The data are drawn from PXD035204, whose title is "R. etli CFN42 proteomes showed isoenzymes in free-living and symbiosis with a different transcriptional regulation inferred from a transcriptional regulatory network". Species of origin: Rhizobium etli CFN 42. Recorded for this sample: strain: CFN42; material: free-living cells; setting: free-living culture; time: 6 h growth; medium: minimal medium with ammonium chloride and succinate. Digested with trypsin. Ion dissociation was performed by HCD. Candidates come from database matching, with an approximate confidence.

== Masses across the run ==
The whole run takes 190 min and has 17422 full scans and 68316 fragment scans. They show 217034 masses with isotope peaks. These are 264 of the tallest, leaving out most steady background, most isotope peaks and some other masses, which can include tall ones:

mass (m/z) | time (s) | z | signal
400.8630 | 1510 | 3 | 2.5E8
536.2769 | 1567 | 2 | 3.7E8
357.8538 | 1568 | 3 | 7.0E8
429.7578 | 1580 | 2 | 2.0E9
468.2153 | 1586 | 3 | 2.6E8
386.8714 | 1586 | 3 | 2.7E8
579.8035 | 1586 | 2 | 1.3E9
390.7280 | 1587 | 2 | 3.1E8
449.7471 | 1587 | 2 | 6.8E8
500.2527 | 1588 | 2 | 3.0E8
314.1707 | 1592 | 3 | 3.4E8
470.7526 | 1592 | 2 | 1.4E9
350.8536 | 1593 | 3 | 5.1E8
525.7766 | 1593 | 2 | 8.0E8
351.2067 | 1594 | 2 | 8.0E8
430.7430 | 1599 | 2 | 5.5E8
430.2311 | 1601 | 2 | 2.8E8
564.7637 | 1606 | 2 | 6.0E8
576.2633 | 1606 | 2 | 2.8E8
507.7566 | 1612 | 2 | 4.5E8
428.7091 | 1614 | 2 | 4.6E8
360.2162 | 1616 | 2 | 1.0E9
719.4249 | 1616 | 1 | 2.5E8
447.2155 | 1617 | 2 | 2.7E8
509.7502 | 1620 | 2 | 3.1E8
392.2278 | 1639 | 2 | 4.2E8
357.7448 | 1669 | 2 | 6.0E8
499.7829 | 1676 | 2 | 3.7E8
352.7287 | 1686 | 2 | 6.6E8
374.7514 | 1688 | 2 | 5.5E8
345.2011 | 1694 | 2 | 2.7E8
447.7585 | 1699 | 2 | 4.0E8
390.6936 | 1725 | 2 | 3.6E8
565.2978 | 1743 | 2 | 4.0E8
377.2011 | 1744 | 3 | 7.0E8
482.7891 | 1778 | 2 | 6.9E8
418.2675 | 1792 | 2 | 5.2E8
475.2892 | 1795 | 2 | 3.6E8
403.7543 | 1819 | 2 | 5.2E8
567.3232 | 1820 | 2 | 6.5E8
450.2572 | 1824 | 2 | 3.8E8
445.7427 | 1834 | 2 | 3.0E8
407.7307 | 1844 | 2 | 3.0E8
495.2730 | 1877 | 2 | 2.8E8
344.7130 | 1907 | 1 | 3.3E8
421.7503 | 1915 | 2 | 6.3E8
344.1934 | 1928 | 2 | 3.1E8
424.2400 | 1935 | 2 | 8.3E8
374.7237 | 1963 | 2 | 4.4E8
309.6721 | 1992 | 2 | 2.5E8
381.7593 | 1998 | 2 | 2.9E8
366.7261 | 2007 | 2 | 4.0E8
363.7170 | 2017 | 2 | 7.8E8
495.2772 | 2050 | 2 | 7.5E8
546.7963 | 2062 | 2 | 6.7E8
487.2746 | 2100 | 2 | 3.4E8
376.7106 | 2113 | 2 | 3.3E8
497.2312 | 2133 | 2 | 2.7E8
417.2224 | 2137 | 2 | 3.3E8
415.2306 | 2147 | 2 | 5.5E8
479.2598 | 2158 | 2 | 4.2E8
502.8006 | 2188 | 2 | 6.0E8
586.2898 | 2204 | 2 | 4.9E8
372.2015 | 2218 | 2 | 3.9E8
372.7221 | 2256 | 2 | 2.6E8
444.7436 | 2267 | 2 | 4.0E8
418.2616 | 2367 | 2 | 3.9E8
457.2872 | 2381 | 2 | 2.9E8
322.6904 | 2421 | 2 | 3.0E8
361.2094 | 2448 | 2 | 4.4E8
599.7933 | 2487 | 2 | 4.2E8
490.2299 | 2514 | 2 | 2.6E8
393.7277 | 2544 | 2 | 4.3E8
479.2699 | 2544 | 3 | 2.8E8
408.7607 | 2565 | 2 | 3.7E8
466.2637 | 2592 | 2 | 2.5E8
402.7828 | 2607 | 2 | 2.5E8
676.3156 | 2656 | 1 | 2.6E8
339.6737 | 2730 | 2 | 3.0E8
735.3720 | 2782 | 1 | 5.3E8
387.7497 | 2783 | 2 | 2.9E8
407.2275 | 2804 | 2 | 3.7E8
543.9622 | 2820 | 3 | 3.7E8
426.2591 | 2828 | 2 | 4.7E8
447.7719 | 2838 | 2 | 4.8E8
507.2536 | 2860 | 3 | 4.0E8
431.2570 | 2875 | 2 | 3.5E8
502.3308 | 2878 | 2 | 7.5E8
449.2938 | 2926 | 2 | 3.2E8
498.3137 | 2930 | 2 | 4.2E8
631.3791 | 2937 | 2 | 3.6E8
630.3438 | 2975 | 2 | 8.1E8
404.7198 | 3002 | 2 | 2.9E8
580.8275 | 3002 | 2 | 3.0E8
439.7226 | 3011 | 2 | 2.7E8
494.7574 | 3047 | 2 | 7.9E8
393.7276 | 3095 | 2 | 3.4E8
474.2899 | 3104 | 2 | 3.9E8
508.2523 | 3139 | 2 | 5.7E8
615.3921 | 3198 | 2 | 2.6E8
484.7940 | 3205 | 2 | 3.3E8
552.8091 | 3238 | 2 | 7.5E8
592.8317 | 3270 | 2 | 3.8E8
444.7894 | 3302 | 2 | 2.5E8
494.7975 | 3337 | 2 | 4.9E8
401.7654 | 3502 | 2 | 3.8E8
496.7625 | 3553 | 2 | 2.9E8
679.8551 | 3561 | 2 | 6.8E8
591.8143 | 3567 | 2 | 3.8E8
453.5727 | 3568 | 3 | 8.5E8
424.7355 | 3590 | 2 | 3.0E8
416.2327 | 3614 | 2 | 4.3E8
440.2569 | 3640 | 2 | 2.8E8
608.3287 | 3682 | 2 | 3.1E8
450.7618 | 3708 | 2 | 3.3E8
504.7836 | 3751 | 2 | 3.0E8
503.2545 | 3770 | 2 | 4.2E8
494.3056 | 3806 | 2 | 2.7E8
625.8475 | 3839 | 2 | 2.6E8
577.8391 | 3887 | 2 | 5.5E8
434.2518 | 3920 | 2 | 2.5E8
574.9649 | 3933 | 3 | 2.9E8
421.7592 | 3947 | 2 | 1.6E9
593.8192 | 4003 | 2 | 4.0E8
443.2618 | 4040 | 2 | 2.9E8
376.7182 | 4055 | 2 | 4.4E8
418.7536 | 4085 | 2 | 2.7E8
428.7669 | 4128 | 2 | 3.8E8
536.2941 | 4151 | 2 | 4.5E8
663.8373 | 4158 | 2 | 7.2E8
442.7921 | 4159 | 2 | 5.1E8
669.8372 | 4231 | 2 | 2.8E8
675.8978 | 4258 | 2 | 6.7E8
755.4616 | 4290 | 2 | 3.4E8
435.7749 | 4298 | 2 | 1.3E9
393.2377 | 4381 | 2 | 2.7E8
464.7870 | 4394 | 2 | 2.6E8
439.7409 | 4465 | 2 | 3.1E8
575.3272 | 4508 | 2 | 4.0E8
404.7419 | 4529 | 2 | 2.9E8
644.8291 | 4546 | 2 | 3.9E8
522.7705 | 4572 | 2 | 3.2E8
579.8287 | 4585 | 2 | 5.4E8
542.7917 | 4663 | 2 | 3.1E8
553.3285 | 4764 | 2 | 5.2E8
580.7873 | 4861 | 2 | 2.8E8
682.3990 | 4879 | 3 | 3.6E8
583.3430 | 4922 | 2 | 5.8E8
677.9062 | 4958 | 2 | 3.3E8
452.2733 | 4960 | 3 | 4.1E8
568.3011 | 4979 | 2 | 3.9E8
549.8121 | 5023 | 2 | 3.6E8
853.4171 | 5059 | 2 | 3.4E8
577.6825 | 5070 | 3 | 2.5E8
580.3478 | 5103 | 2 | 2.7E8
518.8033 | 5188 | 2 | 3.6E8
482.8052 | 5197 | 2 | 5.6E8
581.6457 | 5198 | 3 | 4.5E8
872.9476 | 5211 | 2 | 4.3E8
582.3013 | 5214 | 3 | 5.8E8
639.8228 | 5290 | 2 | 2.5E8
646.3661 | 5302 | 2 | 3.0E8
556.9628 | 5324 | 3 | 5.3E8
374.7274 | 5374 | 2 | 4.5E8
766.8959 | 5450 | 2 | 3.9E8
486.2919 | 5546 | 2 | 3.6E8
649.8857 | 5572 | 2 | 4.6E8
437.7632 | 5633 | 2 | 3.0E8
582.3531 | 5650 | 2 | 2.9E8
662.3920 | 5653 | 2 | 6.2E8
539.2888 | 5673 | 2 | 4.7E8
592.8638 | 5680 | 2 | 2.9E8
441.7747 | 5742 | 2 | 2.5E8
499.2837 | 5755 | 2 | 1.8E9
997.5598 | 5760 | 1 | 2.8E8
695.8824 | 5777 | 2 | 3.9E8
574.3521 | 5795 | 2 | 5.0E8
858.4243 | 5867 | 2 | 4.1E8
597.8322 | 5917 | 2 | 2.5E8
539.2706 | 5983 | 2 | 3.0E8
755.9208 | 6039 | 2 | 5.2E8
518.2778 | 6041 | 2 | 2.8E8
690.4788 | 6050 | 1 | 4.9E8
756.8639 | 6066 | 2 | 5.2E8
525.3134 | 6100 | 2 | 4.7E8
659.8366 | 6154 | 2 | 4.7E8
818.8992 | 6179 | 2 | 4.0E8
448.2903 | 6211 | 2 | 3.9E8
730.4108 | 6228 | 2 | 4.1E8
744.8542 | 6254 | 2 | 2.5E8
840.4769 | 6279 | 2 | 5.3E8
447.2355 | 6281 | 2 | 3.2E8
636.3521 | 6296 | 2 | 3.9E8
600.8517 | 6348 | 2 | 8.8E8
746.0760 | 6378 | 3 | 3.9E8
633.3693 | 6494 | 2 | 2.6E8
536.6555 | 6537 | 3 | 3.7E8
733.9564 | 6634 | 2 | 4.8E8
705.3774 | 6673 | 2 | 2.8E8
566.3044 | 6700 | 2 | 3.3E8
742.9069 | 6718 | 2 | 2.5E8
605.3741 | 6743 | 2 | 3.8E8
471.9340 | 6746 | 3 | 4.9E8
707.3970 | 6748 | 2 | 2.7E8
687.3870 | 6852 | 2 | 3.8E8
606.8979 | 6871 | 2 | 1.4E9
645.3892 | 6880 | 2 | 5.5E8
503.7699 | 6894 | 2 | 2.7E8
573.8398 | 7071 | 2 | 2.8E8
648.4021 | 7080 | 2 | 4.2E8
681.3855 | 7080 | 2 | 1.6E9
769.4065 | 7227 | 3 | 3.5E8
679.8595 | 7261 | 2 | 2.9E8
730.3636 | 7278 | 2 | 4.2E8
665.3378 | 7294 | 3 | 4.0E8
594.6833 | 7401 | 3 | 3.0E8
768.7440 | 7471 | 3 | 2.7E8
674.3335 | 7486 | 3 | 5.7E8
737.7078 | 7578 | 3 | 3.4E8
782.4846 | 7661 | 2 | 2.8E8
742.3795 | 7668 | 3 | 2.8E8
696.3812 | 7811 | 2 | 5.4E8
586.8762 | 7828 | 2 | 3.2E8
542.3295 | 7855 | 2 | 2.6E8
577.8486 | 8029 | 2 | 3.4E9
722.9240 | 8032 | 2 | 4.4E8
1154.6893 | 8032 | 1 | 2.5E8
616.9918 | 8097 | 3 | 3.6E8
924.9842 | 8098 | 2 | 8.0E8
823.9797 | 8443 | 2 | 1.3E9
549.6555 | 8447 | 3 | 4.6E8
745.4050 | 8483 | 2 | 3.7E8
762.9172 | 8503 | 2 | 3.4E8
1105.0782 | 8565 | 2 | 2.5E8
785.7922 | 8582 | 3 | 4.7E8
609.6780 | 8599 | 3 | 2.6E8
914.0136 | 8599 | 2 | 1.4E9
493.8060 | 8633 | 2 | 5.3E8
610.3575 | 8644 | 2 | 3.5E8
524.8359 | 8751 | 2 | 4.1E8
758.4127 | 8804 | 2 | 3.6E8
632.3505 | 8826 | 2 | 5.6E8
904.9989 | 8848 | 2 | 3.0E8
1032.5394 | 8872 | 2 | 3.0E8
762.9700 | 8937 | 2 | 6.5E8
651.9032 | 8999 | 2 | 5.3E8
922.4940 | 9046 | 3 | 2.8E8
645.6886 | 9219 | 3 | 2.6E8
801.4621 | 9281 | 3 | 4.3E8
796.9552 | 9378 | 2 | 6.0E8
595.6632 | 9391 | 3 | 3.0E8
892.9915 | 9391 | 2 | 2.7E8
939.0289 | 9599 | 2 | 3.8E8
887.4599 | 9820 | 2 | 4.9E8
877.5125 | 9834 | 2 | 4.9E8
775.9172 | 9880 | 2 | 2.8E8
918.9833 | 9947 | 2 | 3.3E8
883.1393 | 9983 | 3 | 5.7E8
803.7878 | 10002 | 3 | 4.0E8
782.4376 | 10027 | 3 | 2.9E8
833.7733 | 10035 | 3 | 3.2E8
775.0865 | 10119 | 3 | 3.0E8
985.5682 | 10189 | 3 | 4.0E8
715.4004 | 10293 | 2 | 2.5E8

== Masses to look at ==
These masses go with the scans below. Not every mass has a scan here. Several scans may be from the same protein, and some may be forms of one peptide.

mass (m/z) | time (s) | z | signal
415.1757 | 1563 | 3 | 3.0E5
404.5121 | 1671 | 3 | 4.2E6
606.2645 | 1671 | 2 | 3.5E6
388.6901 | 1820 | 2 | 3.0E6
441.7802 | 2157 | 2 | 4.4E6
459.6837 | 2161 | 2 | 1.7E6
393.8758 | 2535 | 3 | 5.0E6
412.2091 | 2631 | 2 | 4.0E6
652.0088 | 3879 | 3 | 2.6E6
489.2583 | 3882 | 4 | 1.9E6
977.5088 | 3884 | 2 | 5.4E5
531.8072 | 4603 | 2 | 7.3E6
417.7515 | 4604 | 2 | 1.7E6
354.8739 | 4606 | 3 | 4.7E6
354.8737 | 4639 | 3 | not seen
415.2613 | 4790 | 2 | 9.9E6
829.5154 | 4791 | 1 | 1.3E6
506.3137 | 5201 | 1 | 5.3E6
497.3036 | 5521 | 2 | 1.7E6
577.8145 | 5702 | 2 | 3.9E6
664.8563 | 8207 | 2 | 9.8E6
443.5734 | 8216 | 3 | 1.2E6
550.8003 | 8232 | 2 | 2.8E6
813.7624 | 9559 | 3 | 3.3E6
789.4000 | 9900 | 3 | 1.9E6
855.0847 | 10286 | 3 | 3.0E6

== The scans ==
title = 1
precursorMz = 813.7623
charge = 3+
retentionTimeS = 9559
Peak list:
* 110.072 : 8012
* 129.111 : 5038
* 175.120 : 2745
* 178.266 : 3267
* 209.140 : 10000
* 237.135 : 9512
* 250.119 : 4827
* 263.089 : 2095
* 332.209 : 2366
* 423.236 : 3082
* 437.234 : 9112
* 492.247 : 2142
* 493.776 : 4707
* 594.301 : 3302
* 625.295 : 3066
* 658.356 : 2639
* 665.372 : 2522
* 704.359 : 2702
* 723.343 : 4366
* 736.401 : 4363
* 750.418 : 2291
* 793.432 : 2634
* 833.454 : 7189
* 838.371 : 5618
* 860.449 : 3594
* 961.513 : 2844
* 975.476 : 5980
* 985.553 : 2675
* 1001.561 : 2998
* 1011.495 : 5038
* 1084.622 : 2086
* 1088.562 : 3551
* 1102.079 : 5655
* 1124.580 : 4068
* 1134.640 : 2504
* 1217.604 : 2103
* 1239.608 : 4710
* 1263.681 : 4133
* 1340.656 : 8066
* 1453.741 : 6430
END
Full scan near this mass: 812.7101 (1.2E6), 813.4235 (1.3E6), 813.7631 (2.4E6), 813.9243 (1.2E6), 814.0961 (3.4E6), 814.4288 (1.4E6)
Suggested sequence: unidentified

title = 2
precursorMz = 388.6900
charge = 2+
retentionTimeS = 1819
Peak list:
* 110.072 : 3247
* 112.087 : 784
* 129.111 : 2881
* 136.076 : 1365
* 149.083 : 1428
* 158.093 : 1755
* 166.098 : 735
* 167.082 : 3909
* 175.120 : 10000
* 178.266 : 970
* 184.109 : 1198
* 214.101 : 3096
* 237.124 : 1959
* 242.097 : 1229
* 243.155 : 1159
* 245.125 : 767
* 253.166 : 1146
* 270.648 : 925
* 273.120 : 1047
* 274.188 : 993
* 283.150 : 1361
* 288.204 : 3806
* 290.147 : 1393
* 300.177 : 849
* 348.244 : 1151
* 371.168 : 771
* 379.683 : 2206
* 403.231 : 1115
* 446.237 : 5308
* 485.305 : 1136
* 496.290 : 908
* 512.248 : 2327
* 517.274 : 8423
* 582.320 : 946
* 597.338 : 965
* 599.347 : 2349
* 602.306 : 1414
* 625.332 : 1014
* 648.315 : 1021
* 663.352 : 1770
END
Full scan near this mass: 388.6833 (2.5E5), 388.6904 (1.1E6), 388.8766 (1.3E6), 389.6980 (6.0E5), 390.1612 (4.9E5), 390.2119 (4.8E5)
Suggested sequence: QMAGVDR
Probability: 0.99
Alternative assignments: -
Fragment ions: 175.120 -> y1, 517.274 -> y5, 446.237 -> y4, 379.683 -> parent-H2O^2+, 158.093 -> y1-NH3, 290.147 -> y2, 242.097 -> b2-H2O, 273.120 -> y2-NH3, 648.315 -> y6, 112.087 -> R-NH3 immonium

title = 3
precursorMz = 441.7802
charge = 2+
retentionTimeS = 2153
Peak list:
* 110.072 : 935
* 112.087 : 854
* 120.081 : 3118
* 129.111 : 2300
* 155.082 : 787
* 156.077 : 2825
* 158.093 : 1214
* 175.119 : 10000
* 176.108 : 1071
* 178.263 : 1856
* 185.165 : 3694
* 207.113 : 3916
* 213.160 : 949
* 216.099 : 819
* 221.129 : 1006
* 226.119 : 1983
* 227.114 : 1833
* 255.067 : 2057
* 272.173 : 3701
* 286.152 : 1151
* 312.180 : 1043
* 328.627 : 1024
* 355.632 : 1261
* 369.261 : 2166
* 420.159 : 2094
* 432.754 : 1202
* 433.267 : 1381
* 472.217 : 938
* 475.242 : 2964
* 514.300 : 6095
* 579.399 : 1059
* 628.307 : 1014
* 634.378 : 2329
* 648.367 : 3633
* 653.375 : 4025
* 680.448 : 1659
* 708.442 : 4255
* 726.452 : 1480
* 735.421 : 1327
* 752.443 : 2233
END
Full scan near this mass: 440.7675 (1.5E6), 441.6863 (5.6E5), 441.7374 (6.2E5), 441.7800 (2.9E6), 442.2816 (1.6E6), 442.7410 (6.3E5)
Suggested sequence: LVRPIER
Probability: 0.45
Alternative assignments: -
Fragment ions: 175.119 -> y1, 514.300 -> y4, 708.442 -> b6, 653.375 -> y5-NH3, 185.165 -> a2, 752.443 -> y6-NH3, 369.261 -> b3, 680.448 -> a6, 433.267 -> parent-NH3^2+, 158.093 -> y1-NH3, 286.152 -> y2-H2O, 579.399 -> b5, 213.160 -> b2, 112.087 -> R-NH3 immonium

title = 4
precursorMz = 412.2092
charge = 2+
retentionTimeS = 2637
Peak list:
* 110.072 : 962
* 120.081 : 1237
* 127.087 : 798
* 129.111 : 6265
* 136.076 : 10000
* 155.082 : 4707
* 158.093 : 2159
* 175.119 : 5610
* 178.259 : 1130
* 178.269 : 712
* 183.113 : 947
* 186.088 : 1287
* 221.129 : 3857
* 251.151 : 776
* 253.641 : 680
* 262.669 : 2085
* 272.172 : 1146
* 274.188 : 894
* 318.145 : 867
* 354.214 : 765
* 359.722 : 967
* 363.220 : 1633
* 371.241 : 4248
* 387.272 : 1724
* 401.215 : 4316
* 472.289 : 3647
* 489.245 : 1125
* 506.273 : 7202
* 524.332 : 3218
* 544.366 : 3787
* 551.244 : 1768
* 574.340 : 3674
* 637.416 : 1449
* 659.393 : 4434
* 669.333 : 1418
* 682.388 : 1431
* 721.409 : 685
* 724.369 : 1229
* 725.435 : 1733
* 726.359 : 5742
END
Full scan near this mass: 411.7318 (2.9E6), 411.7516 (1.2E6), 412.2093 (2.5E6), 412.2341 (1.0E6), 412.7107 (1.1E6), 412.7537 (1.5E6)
Suggested sequence: PGYPAYR
Probability: 0.95
Alternative assignments: -
Fragment ions: 136.076 -> Y immonium, 506.273 -> y4, 726.359 -> y6, 175.119 -> y1, 155.082 -> b2, 158.093 -> y1-NH3, 669.333 -> y5, 489.245 -> y4-NH3, 318.145 -> b3, 127.087 -> a2, 253.641 -> y4^2+

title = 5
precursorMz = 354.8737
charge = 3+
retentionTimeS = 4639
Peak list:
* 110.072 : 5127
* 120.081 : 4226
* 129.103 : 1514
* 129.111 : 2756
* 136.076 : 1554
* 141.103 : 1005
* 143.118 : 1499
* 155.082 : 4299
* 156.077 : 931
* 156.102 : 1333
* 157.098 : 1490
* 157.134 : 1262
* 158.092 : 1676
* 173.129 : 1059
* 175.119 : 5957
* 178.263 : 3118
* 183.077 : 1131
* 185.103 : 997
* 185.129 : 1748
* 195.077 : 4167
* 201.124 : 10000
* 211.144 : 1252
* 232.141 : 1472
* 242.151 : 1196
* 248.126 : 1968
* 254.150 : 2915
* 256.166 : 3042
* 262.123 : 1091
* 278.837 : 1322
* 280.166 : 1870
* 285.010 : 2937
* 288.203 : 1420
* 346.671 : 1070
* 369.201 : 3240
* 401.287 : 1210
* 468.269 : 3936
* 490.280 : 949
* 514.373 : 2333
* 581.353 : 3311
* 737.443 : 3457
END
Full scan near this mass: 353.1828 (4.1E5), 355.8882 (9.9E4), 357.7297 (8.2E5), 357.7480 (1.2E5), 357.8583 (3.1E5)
Suggested sequence: DIPGVIVHGR
Probability: 0.99
Alternative assignments: -
Fragment ions: 201.124 -> a2, 175.119 -> y1, 110.072 -> H immonium, 155.082 -> internal-PG, 468.269 -> y4, 737.443 -> y7, 581.353 -> y5, 369.201 -> y3, 254.150 -> internal-PGV, 158.092 -> y1-NH3, 129.103 -> internal-GV-CO, 157.098 -> internal-GV, 232.141 -> y2, 278.837 -> y8^3+, 211.144 -> internal-IP, 185.103 -> y3^2+

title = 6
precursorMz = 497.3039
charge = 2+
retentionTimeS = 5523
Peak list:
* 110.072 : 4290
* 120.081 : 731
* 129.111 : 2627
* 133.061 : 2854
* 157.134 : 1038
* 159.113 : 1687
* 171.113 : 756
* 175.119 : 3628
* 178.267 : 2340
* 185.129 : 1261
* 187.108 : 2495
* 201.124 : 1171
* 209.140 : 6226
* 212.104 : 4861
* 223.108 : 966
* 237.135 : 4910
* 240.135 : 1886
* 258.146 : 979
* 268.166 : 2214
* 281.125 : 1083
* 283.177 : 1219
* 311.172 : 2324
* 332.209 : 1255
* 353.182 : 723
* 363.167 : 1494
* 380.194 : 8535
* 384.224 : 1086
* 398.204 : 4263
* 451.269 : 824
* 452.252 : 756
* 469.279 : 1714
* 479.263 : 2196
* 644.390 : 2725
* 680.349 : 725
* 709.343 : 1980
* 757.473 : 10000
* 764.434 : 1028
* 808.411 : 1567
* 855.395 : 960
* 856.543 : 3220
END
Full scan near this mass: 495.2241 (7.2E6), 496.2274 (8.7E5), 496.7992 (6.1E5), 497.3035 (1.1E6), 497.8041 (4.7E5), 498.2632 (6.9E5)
Suggested sequence: HVIWLAVR
Probability: 0.98
Alternative assignments: -
Fragment ions: 757.473 -> y6, 209.140 -> a2, 237.135 -> b2, 110.072 -> H immonium, 175.119 -> y1, 856.543 -> y7, 644.390 -> y5, 332.209 -> b3-H2O

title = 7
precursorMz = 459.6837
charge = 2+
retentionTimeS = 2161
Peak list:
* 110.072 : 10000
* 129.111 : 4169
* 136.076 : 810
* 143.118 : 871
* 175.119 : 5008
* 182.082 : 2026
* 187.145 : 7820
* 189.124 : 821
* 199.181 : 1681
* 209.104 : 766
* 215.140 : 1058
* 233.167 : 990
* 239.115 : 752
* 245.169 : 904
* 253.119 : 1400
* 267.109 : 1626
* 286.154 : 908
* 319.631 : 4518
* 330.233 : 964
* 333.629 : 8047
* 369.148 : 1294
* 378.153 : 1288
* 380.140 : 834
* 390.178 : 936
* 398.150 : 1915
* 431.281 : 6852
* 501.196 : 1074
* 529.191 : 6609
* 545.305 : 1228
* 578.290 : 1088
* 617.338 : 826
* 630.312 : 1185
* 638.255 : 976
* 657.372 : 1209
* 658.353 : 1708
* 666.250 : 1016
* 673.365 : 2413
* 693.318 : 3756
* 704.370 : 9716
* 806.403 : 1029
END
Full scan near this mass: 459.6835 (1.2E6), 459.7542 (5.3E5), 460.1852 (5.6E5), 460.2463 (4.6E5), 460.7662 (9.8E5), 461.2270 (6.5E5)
Suggested sequence: HEMMHAY
Probability: 0.95
Alternative assignments: -
Fragment ions: 110.072 -> H immonium, 333.629 -> b5^2+, 529.191 -> b4, 182.082 -> y1, 398.150 -> b3, 267.109 -> b2, 253.119 -> y2, 369.148 -> b6^2+, 501.196 -> a4, 666.250 -> b5, 638.255 -> a5, 390.178 -> y3, 380.140 -> b3-H2O, 136.076 -> Y immonium, 239.115 -> a2

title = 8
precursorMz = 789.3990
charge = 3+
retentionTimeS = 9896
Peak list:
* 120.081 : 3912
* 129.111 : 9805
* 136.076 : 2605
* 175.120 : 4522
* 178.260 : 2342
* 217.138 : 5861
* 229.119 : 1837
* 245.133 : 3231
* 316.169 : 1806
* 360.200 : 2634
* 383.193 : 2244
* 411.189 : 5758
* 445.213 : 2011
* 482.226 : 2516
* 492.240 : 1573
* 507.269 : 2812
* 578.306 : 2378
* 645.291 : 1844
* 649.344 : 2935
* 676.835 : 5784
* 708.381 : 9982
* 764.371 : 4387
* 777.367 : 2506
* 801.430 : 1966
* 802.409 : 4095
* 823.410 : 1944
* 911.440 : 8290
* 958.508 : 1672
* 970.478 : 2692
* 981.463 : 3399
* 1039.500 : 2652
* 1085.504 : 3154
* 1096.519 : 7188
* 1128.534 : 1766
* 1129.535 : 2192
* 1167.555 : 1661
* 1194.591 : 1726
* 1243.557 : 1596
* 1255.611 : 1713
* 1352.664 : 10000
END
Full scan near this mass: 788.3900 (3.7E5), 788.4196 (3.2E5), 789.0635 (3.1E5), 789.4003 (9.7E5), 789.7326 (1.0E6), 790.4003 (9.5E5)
Suggested sequence: MLAEINVAATPGLDFDPLEGHR
Probability: 0.90
Alternative assignments: -
Fragment ions: 1352.664 -> y12, 708.381 -> y6, 217.138 -> a2, 676.835 -> y12^2+, 175.120 -> y1, 120.081 -> F immonium, 245.133 -> b2, 1085.504 -> y9, 970.478 -> y8, 383.193 -> internal-PGLD, 445.213 -> b4, 823.410 -> y7, 645.291 -> internal-PGLDFD, 229.119 -> internal-LD, 316.169 -> b3, 1255.611 -> y11

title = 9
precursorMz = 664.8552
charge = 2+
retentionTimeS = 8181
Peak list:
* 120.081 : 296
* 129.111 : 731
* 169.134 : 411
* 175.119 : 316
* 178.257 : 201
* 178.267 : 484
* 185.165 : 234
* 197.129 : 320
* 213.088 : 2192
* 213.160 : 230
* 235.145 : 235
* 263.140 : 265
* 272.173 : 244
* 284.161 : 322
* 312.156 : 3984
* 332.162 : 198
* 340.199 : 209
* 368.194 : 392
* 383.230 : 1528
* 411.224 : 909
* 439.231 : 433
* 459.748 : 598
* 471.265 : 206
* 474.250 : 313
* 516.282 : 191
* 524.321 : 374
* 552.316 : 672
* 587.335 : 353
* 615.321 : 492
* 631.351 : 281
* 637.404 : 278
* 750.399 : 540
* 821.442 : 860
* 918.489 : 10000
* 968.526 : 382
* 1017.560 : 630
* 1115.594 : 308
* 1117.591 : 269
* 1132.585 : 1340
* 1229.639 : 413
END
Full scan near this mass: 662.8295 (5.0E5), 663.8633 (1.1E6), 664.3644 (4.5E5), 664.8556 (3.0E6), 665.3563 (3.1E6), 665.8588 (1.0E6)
Suggested sequence: VPDVPAYLAMPR
Probability: 0.99
Alternative assignments: -
Fragment ions: 918.489 -> y8, 312.156 -> b3, 213.088 -> internal-PD, 383.230 -> a4, 1132.585 -> y10, 411.224 -> b4, 821.442 -> y7, 1017.560 -> y9, 459.748 -> y8^2+, 750.399 -> y6, 615.321 -> y11^2+, 1229.639 -> y11, 169.134 -> a2, 587.335 -> y5, 284.161 -> a3, 197.129 -> b2, 175.119 -> y1, 474.250 -> y4, 272.173 -> y2, 332.162 -> internal-PAY, 516.282 -> internal-PAYLA

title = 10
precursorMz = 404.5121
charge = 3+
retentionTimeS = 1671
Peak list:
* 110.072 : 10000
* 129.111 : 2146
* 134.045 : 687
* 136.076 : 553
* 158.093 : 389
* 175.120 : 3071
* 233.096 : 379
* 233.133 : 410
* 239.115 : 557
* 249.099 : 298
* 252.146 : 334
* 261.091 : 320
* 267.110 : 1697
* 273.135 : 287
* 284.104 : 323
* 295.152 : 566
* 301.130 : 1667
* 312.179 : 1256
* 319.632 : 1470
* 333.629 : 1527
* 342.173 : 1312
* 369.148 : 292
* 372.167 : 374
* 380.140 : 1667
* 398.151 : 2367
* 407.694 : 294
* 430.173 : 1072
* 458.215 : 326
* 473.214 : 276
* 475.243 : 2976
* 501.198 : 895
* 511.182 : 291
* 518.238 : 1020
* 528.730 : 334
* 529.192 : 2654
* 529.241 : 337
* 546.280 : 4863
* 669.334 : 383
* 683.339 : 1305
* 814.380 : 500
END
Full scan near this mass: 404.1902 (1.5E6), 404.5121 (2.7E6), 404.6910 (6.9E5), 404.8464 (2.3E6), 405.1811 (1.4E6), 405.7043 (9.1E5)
Compared with scan 7, the neutral mass is about 293.16 Da heavier. Recurring here: scan 7's b2, b3, b4, b5^2+ and b6^2+. Moved by the same mass: that scan's y1 to 475.243 (y3 here), y2 to 546.280 (y4 here), y3 to 683.339 (y5 here).
Suggested sequence: HEMMHAYHR
Probability: 0.99
Alternative assignments: -
Fragment ions: 110.072 -> H immonium, 546.280 -> y4, 175.120 -> y1, 475.243 -> y3, 529.192 -> b4, 398.151 -> b3, 267.110 -> b2, 301.130 -> internal-YH, 380.140 -> b3-H2O, 333.629 -> b5^2+, 342.173 -> y5^2+, 683.339 -> y5, 312.179 -> y2, 501.198 -> a4, 295.152 -> y2-NH3, 239.115 -> a2, 136.076 -> Y immonium, 814.380 -> y6, 158.093 -> y1-NH3, 233.096 -> internal-EM-CO, 372.167 -> internal-HAY, 528.730 -> y8-H2O^2+, 458.215 -> y3-NH3, 261.091 -> internal-EM, 249.099 -> b2-H2O, 407.694 -> y6^2+, 369.148 -> b6^2+, 511.182 -> b4-H2O, 273.135 -> internal-YH-CO, 473.214 -> y7^2+

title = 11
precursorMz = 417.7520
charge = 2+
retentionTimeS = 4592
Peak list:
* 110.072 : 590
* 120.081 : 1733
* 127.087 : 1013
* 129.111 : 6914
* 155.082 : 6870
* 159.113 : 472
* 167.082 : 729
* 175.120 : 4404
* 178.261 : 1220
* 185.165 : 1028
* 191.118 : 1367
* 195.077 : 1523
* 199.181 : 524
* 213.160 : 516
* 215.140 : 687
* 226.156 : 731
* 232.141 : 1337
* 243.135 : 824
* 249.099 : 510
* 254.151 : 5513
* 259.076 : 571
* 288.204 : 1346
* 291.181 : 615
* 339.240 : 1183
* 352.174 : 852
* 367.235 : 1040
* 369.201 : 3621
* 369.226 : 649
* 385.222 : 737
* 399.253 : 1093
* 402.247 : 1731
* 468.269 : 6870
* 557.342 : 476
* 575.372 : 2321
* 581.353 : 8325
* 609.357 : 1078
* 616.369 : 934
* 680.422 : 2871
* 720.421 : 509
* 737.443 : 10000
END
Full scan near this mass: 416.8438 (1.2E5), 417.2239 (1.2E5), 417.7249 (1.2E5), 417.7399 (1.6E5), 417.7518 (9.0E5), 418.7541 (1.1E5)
Relative to scan 5, the neutral mass is about 228.11 Da lighter. Recurring here: that scan's y1, y2, y3, y4, y5 and y7.
Suggested sequence: PGVIVHGR
Probability: 0.99
Alternative assignments: -
Fragment ions: 737.443 -> y7, 581.353 -> y5, 155.082 -> b2, 468.269 -> y4, 254.151 -> b3, 175.120 -> y1, 369.201 -> y3, 680.422 -> y6, 232.141 -> y2, 339.240 -> a4, 367.235 -> b4, 185.165 -> internal-VI-CO, 127.087 -> a2, 352.174 -> y3-NH3, 226.156 -> a3, 369.226 -> y7^2+, 291.181 -> y5^2+, 110.072 -> H immonium, 213.160 -> internal-VI, 720.421 -> y7-NH3

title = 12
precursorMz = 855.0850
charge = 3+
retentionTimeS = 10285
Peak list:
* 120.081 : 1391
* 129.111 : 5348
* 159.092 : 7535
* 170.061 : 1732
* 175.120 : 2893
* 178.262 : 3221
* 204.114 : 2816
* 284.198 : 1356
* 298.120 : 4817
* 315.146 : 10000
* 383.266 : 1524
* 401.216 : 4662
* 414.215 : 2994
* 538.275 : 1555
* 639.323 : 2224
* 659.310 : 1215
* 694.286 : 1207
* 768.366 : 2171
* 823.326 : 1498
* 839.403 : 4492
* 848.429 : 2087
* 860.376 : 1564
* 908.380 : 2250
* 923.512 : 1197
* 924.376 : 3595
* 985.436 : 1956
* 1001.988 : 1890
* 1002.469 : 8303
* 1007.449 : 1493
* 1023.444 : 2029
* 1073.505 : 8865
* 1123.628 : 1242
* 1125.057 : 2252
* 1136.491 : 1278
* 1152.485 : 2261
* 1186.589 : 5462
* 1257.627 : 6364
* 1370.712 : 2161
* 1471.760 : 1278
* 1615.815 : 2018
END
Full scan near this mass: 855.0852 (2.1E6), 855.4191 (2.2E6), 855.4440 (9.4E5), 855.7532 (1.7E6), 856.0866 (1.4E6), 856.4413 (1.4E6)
Suggested sequence: WQVFGGSWGSTLALAYAETHPER
Probability: 0.99
Alternative assignments: -
Fragment ions: 315.146 -> b2, 1073.505 -> y9, 1002.469 -> y8, 159.092 -> W immonium, 1257.627 -> y11, 1186.589 -> y10, 298.120 -> b2-NH3, 401.216 -> y3, 839.403 -> y7, 414.215 -> b3, 175.120 -> y1, 1125.057 -> y21^2+, 639.323 -> y5, 768.366 -> y6, 1370.712 -> y12, 1615.815 -> y15, 985.436 -> y8-NH3, 1001.988 -> y19^2+, 538.275 -> y4, 120.081 -> F immonium, 1471.760 -> y13

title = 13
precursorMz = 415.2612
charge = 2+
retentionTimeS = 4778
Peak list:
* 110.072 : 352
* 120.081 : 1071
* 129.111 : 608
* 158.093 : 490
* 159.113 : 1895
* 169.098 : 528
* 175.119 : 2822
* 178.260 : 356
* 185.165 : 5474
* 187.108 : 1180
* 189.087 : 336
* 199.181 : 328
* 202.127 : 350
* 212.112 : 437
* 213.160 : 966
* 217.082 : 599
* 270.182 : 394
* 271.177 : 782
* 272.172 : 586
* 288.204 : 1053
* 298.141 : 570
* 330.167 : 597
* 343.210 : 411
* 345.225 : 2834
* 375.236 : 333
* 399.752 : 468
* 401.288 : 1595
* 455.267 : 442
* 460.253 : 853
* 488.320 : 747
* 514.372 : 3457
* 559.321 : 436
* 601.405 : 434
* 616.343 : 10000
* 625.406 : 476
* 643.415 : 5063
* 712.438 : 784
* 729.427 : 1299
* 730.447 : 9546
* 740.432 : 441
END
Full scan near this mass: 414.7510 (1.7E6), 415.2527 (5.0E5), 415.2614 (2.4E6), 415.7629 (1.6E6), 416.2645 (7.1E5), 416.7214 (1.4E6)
Suggested sequence: VSELILR
Probability: 0.95
Alternative assignments: VSEIIIR - 0.05
These differ only by I and L, which have the same mass.
Fragment ions, assuming the first: 730.447 -> y6, 643.415 -> y5, 514.372 -> y4, 175.119 -> y1, 159.113 -> a2, 401.288 -> y3, 187.108 -> b2, 288.204 -> y2, 712.438 -> y6-H2O, 271.177 -> y2-NH3, 217.082 -> internal-SE, 330.167 -> internal-SEL, 298.141 -> b3-H2O, 169.098 -> b2-H2O, 158.093 -> y1-NH3, 625.406 -> y5-H2O, 189.087 -> internal-SE-CO
Probably co-isolated: VIGVDGLR, 2+, precursor 414.75. Ions: 213.160 -> b2, 270.182 -> b3, 345.225 -> y3, 460.253 -> y4, 559.321 -> y5, 616.343 -> y6, 729.427 -> y7

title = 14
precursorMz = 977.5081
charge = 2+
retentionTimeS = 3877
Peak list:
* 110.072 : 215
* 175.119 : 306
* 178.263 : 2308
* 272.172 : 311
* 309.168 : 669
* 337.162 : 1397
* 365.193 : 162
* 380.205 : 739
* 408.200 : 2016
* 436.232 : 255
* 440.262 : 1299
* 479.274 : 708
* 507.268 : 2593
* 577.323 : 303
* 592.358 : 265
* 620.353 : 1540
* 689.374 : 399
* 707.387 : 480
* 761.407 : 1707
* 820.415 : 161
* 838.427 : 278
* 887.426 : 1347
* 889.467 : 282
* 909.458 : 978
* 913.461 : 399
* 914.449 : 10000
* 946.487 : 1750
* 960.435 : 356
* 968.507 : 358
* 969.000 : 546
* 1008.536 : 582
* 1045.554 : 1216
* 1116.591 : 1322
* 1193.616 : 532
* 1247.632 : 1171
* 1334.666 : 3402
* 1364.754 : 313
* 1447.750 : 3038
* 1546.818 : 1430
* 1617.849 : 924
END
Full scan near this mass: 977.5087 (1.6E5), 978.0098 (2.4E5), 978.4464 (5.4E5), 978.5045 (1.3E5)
Suggested sequence: AAGHAVISMAVGQPSHPAPR
Probability: 0.99
Alternative assignments: -
Fragment ions: 1334.666 -> y13, 1447.750 -> y14, 507.268 -> b6, 408.200 -> b5, 946.487 -> y9, 761.407 -> y7, 620.353 -> b7, 1546.818 -> y15, 337.162 -> b4, 1116.591 -> y11, 440.262 -> y4, 1045.554 -> y10, 1247.632 -> y12, 909.458 -> b10, 1617.849 -> y16, 380.205 -> a5, 479.274 -> a6, 309.168 -> a4, 1008.536 -> b11, 969.000 -> parent-NH3^2+, 1193.616 -> b13, 707.387 -> b8, 689.374 -> b8-H2O, 968.507 -> parent-H2O^2+, 272.172 -> y2, 175.119 -> y1, 577.323 -> y5, 889.467 -> y8, 838.427 -> b9, 592.358 -> a7, 110.072 -> H immonium, 365.193 -> internal-GHAV, 820.415 -> b9-H2O

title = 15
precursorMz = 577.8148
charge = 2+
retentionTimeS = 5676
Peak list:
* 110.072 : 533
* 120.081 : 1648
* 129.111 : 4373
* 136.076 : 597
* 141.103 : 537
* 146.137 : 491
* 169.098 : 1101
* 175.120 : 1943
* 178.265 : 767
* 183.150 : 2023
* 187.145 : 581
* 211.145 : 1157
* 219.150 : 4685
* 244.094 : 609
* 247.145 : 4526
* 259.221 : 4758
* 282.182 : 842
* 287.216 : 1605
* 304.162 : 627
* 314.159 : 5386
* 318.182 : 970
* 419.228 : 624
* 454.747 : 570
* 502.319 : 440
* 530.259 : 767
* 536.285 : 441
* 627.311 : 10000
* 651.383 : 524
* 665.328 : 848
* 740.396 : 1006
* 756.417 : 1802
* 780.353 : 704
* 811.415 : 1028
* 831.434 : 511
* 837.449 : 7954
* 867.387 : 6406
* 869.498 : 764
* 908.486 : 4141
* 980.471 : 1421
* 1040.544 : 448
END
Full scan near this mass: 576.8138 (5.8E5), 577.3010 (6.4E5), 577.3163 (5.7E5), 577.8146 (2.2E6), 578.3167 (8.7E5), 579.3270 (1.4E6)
Suggested sequence: FVAPIPPEER
Probability: 0.99
Alternative assignments: -
Fragment ions: 627.311 -> y5, 837.449 -> y7, 314.159 -> y5^2+, 219.150 -> a2, 247.145 -> b2, 908.486 -> y8, 183.150 -> internal-PI-CO, 175.120 -> y1, 120.081 -> F immonium, 211.145 -> internal-PI, 169.098 -> internal-AP, 740.396 -> y6, 318.182 -> b3, 282.182 -> internal-API, 530.259 -> y4, 304.162 -> y2, 419.228 -> y7^2+, 454.747 -> y8^2+, 141.103 -> internal-AP-CO

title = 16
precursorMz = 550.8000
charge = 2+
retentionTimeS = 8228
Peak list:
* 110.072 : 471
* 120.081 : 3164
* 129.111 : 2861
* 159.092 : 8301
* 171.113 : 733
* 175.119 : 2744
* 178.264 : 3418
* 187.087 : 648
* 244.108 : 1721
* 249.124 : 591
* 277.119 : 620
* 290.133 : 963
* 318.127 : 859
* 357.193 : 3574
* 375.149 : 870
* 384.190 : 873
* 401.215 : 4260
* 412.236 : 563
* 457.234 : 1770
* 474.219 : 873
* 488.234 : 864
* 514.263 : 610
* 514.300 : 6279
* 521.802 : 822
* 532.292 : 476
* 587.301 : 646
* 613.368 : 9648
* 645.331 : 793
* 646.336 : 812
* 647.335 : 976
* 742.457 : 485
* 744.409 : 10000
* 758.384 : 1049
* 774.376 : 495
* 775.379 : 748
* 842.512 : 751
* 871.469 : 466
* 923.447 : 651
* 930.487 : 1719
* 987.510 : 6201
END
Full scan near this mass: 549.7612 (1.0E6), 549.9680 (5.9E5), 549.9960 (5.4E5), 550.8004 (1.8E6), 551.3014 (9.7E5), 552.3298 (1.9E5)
Suggested sequence: IGWMVLPER
Probability: 0.99
Alternative assignments: -
Fragment ions: 744.409 -> y6, 613.368 -> y5, 159.092 -> W immonium, 514.300 -> y4, 987.510 -> y8, 401.215 -> y3, 357.193 -> b3, 175.119 -> y1, 457.234 -> y7-NH3^2+, 244.108 -> internal-GW, 930.487 -> y7, 290.133 -> internal-WM-CO, 384.190 -> y3-NH3, 474.219 -> internal-GWMV, 375.149 -> internal-GWM, 488.234 -> b4, 318.127 -> internal-WM, 171.113 -> b2, 587.301 -> b5

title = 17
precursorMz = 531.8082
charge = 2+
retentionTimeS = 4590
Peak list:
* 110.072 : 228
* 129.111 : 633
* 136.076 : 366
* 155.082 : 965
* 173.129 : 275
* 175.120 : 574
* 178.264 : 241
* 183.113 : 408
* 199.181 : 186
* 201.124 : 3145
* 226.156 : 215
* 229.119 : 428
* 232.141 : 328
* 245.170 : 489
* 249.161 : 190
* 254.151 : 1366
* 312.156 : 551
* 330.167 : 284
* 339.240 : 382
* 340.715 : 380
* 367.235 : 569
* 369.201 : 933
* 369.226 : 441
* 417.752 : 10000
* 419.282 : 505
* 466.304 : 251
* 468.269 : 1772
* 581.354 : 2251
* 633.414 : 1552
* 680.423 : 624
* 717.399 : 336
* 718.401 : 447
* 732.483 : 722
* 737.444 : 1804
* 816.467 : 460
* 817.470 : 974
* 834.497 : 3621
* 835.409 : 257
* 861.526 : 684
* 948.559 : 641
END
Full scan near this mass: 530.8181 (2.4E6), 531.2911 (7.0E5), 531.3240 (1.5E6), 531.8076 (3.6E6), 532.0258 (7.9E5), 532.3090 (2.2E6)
The same neutral mass as scan 5, at another charge. Recurring here: scan 5's y1, y2, y3, y4, y5 and y7.
Suggested sequence: DIPGVIVHGR
Probability: 0.99
Alternative assignments: -
Fragment ions: 417.752 -> y8^2+, 834.497 -> y8, 201.124 -> a2, 581.354 -> y5, 737.444 -> y7, 468.269 -> y4, 254.151 -> internal-PGV, 817.470 -> y8-NH3, 155.082 -> internal-PG, 369.201 -> y3, 680.423 -> y6, 175.120 -> y1, 367.235 -> internal-IPGV, 369.226 -> y7^2+, 229.119 -> b2, 340.715 -> y6^2+, 232.141 -> y2, 466.304 -> internal-PGVIV, 110.072 -> H immonium

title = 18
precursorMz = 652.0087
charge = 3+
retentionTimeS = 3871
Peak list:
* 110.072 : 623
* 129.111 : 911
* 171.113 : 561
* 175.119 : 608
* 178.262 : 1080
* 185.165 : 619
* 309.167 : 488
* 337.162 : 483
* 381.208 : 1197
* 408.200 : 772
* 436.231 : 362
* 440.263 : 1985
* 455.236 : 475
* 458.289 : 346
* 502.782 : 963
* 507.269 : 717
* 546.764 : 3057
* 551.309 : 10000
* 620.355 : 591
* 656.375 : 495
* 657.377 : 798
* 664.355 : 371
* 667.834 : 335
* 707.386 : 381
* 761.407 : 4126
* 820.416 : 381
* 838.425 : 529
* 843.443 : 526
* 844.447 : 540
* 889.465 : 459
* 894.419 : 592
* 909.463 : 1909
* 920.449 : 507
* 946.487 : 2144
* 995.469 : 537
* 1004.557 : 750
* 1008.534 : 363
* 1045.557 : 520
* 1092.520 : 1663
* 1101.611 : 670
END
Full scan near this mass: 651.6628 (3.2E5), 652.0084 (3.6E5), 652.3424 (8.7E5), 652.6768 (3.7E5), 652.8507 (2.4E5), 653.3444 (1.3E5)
The same neutral mass as scan 14, in a different charge state and at about the same time. The peaks in common include that scan's b10, b11, y1, y4, y7, y8, y9 and y10.
Suggested sequence: AAGHAVISMAVGQPSHPAPR
Probability: 0.99
Alternative assignments: -
Fragment ions: 761.407 -> y7, 946.487 -> y9, 440.263 -> y4, 909.463 -> b10, 381.208 -> y7^2+, 408.200 -> b5, 507.269 -> b6, 110.072 -> H immonium, 175.119 -> y1, 620.355 -> b7, 171.113 -> internal-AV, 838.425 -> b9, 1045.557 -> y10, 309.167 -> a4, 337.162 -> b4, 455.236 -> b10^2+, 889.465 -> y8, 820.416 -> b9-H2O, 707.386 -> b8, 664.355 -> y6, 1008.534 -> b11, 436.231 -> y8-H2O^2+, 667.834 -> y13^2+

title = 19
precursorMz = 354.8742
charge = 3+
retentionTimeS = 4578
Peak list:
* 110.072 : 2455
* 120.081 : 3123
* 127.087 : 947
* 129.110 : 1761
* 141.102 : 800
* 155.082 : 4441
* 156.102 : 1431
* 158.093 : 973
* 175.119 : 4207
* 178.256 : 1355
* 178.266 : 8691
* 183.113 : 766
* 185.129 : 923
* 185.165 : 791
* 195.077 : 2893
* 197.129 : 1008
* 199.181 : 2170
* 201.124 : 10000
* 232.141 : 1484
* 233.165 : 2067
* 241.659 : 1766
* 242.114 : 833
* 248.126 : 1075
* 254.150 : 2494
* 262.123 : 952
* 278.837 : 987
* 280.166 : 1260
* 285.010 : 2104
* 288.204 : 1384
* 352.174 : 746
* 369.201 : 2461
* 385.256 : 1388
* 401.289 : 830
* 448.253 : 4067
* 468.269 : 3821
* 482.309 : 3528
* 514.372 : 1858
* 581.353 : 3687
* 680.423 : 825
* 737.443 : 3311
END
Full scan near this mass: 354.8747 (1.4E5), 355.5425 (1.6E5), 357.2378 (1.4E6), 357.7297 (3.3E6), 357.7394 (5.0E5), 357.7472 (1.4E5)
The same neutral mass as scan 17, in a different charge state and at about the same time. Recurring here: that scan's y1, y2, y3, y4, y5, y6 and y7.
Suggested sequence: DIPGVIVHGR
Probability: 0.99
Alternative assignments: -
Fragment ions: 201.124 -> a2, 175.119 -> y1, 468.269 -> y4, 581.353 -> y5, 737.443 -> y7, 254.150 -> internal-PGV, 369.201 -> y3, 110.072 -> H immonium, 232.141 -> y2, 278.837 -> y8^3+, 158.093 -> y1-NH3, 680.423 -> y6, 352.174 -> y3-NH3

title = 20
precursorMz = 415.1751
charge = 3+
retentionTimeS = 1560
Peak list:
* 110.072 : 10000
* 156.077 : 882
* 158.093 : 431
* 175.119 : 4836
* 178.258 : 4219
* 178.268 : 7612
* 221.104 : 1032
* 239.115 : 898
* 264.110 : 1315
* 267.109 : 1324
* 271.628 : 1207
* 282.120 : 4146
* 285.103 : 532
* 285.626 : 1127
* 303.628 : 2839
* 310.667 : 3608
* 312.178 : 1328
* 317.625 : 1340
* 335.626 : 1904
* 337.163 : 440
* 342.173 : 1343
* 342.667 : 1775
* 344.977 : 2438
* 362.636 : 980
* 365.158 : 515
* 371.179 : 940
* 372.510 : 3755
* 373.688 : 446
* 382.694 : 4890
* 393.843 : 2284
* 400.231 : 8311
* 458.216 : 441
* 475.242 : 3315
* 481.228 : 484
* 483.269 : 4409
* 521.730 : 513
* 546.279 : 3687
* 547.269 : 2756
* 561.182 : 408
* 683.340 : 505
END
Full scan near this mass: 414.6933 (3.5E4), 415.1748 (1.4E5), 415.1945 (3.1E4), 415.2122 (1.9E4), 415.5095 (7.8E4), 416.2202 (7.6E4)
Compared with scan 10, this peptide measures about 31.99 Da heavier. Shared peaks include scan 10's b2, y1, y2, y3, y4, y5 and y5^2+. Moved by the same mass: scan 10's b4 to 561.182.
Suggested sequence: HEM[Oxidation]M[Oxidation]HAYHR
Probability: 0.99
Alternative assignments: -
Fragment ions: 110.072 -> H immonium, 175.119 -> y1, 546.279 -> y4, 475.242 -> y3, 393.843 -> parent-CH4SO^3+, 342.173 -> y5^2+, 312.178 -> y2, 267.109 -> b2, 239.115 -> a2, 683.340 -> y5, 458.216 -> y3-NH3, 158.093 -> y1-NH3, 561.182 -> b4

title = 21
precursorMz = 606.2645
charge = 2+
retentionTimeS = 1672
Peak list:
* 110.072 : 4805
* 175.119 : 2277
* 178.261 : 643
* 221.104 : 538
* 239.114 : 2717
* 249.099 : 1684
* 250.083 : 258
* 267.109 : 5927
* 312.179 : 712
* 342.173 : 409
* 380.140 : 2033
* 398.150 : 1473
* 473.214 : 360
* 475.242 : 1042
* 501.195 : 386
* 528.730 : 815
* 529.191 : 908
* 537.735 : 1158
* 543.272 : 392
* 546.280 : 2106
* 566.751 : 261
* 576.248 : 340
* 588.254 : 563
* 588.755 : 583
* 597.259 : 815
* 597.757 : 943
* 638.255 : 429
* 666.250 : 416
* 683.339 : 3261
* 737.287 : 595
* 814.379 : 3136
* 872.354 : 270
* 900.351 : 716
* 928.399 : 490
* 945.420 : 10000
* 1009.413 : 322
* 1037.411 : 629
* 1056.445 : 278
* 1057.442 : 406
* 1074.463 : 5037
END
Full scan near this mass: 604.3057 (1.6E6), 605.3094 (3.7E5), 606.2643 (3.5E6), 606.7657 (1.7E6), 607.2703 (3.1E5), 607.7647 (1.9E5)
The same neutral mass as scan 10, at another charge and at about the same time. The peaks in common include scan 10's y1, y2, y3, y4, y5, y5^2+, y6 and y7^2+.
Suggested sequence: HEMMHAYHR
Probability: 0.99
Alternative assignments: -
Fragment ions: 945.420 -> y7, 267.109 -> b2, 1074.463 -> y8, 110.072 -> H immonium, 683.339 -> y5, 814.379 -> y6, 239.114 -> a2, 175.119 -> y1, 546.280 -> y4, 380.140 -> b3-H2O, 249.099 -> b2-H2O, 398.150 -> b3, 537.735 -> y8^2+, 475.242 -> y3, 597.757 -> parent-NH3^2+, 529.191 -> b4, 528.730 -> y8-H2O^2+, 597.259 -> parent-H2O^2+, 900.351 -> b7, 312.179 -> y2, 1037.411 -> b8, 737.287 -> b6, 928.399 -> y7-NH3, 638.255 -> a5, 666.250 -> b5, 342.173 -> y5^2+, 1057.442 -> y8-NH3, 501.195 -> a4, 473.214 -> y7^2+, 1009.413 -> a8, 1056.445 -> y8-H2O, 872.354 -> a7

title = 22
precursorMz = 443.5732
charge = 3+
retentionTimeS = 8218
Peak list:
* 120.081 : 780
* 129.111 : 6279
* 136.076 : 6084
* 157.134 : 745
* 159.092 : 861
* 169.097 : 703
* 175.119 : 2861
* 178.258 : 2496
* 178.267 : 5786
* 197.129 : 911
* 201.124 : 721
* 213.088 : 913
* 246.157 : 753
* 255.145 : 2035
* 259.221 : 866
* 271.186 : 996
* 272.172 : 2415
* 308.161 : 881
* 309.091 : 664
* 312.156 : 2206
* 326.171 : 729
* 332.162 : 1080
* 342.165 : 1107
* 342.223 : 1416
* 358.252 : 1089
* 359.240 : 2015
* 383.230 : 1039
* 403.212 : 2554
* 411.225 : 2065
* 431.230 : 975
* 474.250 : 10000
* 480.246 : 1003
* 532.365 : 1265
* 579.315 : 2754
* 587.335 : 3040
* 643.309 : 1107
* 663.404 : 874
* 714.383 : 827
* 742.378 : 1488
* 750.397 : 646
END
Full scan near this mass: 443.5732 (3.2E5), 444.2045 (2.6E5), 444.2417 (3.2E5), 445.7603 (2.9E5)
Same neutral mass as scan 9, in a different charge state. Recurring here: that scan's b2, b3, b4, y1, y2, y4, y5 and y6.
Suggested sequence: VPDVPAYLAMPR
Probability: 0.99
Alternative assignments: -
Fragment ions: 474.250 -> y4, 136.076 -> Y immonium, 587.335 -> y5, 175.119 -> y1, 579.315 -> b6, 403.212 -> y3, 272.172 -> y2, 312.156 -> b3, 411.225 -> b4, 255.145 -> y2-NH3, 742.378 -> b7, 643.309 -> internal-PDVPAY, 332.162 -> internal-PAY, 383.230 -> a4, 480.246 -> internal-PDVPA, 431.230 -> internal-VPAY, 213.088 -> internal-PD, 197.129 -> b2, 714.383 -> a7, 169.097 -> internal-PA, 750.397 -> y6

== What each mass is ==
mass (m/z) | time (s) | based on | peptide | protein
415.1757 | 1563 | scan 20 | HEM[Oxidation]M[Oxidation]HAYHR | pipch1
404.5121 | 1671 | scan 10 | HEMMHAYHR | pipch1
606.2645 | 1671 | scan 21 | HEMMHAYHR | pipch1
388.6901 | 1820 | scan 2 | QMAGVDR | pipch1
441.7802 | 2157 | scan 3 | LVRPIER (only a guess) | aspB2, if the peptide is right
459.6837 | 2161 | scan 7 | HEMMHAY | pipch1
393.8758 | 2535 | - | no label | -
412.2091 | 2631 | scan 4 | PGYPAYR | aspB2
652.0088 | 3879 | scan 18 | AAGHAVISMAVGQPSHPAPR | aspB2
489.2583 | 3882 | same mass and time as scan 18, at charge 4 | AAGHAVISMAVGQPSHPAPR | aspB2
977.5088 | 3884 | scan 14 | AAGHAVISMAVGQPSHPAPR | aspB2
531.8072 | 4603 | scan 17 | DIPGVIVHGR | pipch1
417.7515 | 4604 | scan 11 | PGVIVHGR | pipch1
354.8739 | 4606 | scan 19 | DIPGVIVHGR | pipch1
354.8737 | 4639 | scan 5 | DIPGVIVHGR | pipch1
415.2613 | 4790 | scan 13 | VSELILR | pipch1
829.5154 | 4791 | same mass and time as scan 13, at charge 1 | VSELILR | pipch1
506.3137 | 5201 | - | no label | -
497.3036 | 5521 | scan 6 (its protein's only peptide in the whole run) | HVIWLAVR | Hypothetical conserved protein (Q2K0W6) (rests on one peptide)
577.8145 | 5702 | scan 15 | FVAPIPPEER | pipch1
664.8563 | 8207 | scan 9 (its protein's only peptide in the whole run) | VPDVPAYLAMPR | Probable C4-dicarboxylate ABC transporter, substrate-binding protein (Q2JZM5) (rests on one peptide)
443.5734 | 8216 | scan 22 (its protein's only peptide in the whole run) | VPDVPAYLAMPR | Probable C4-dicarboxylate ABC transporter, substrate-binding protein (Q2JZM5) (rests on one peptide)
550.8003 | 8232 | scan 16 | IGWMVLPER | aspB2
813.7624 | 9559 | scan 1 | no label | -
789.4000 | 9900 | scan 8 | MLAEINVAATPGLDFDPLEGHR | aspB2
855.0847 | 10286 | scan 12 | WQVFGGSWGSTLALAYAETHPER | pipch1

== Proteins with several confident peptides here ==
- Scans 2, 5, 7, 10, 11, 12, 13, 15, 17, 19, 20 and 21: 8 peptides of Proline iminopeptidase (pipch1, Q2KAB3). These scans cover residues 101-137, 166-184 and 258-267 of its 320 residues.
- Scans 4, 8, 14, 16 and 18: 4 peptides of aspartate transaminase (aspB2, Q2K922). These scans cover residues 27-46, 122-128, 244-252 and 339-360 of its 385 residues. Scan 3 may belong here too.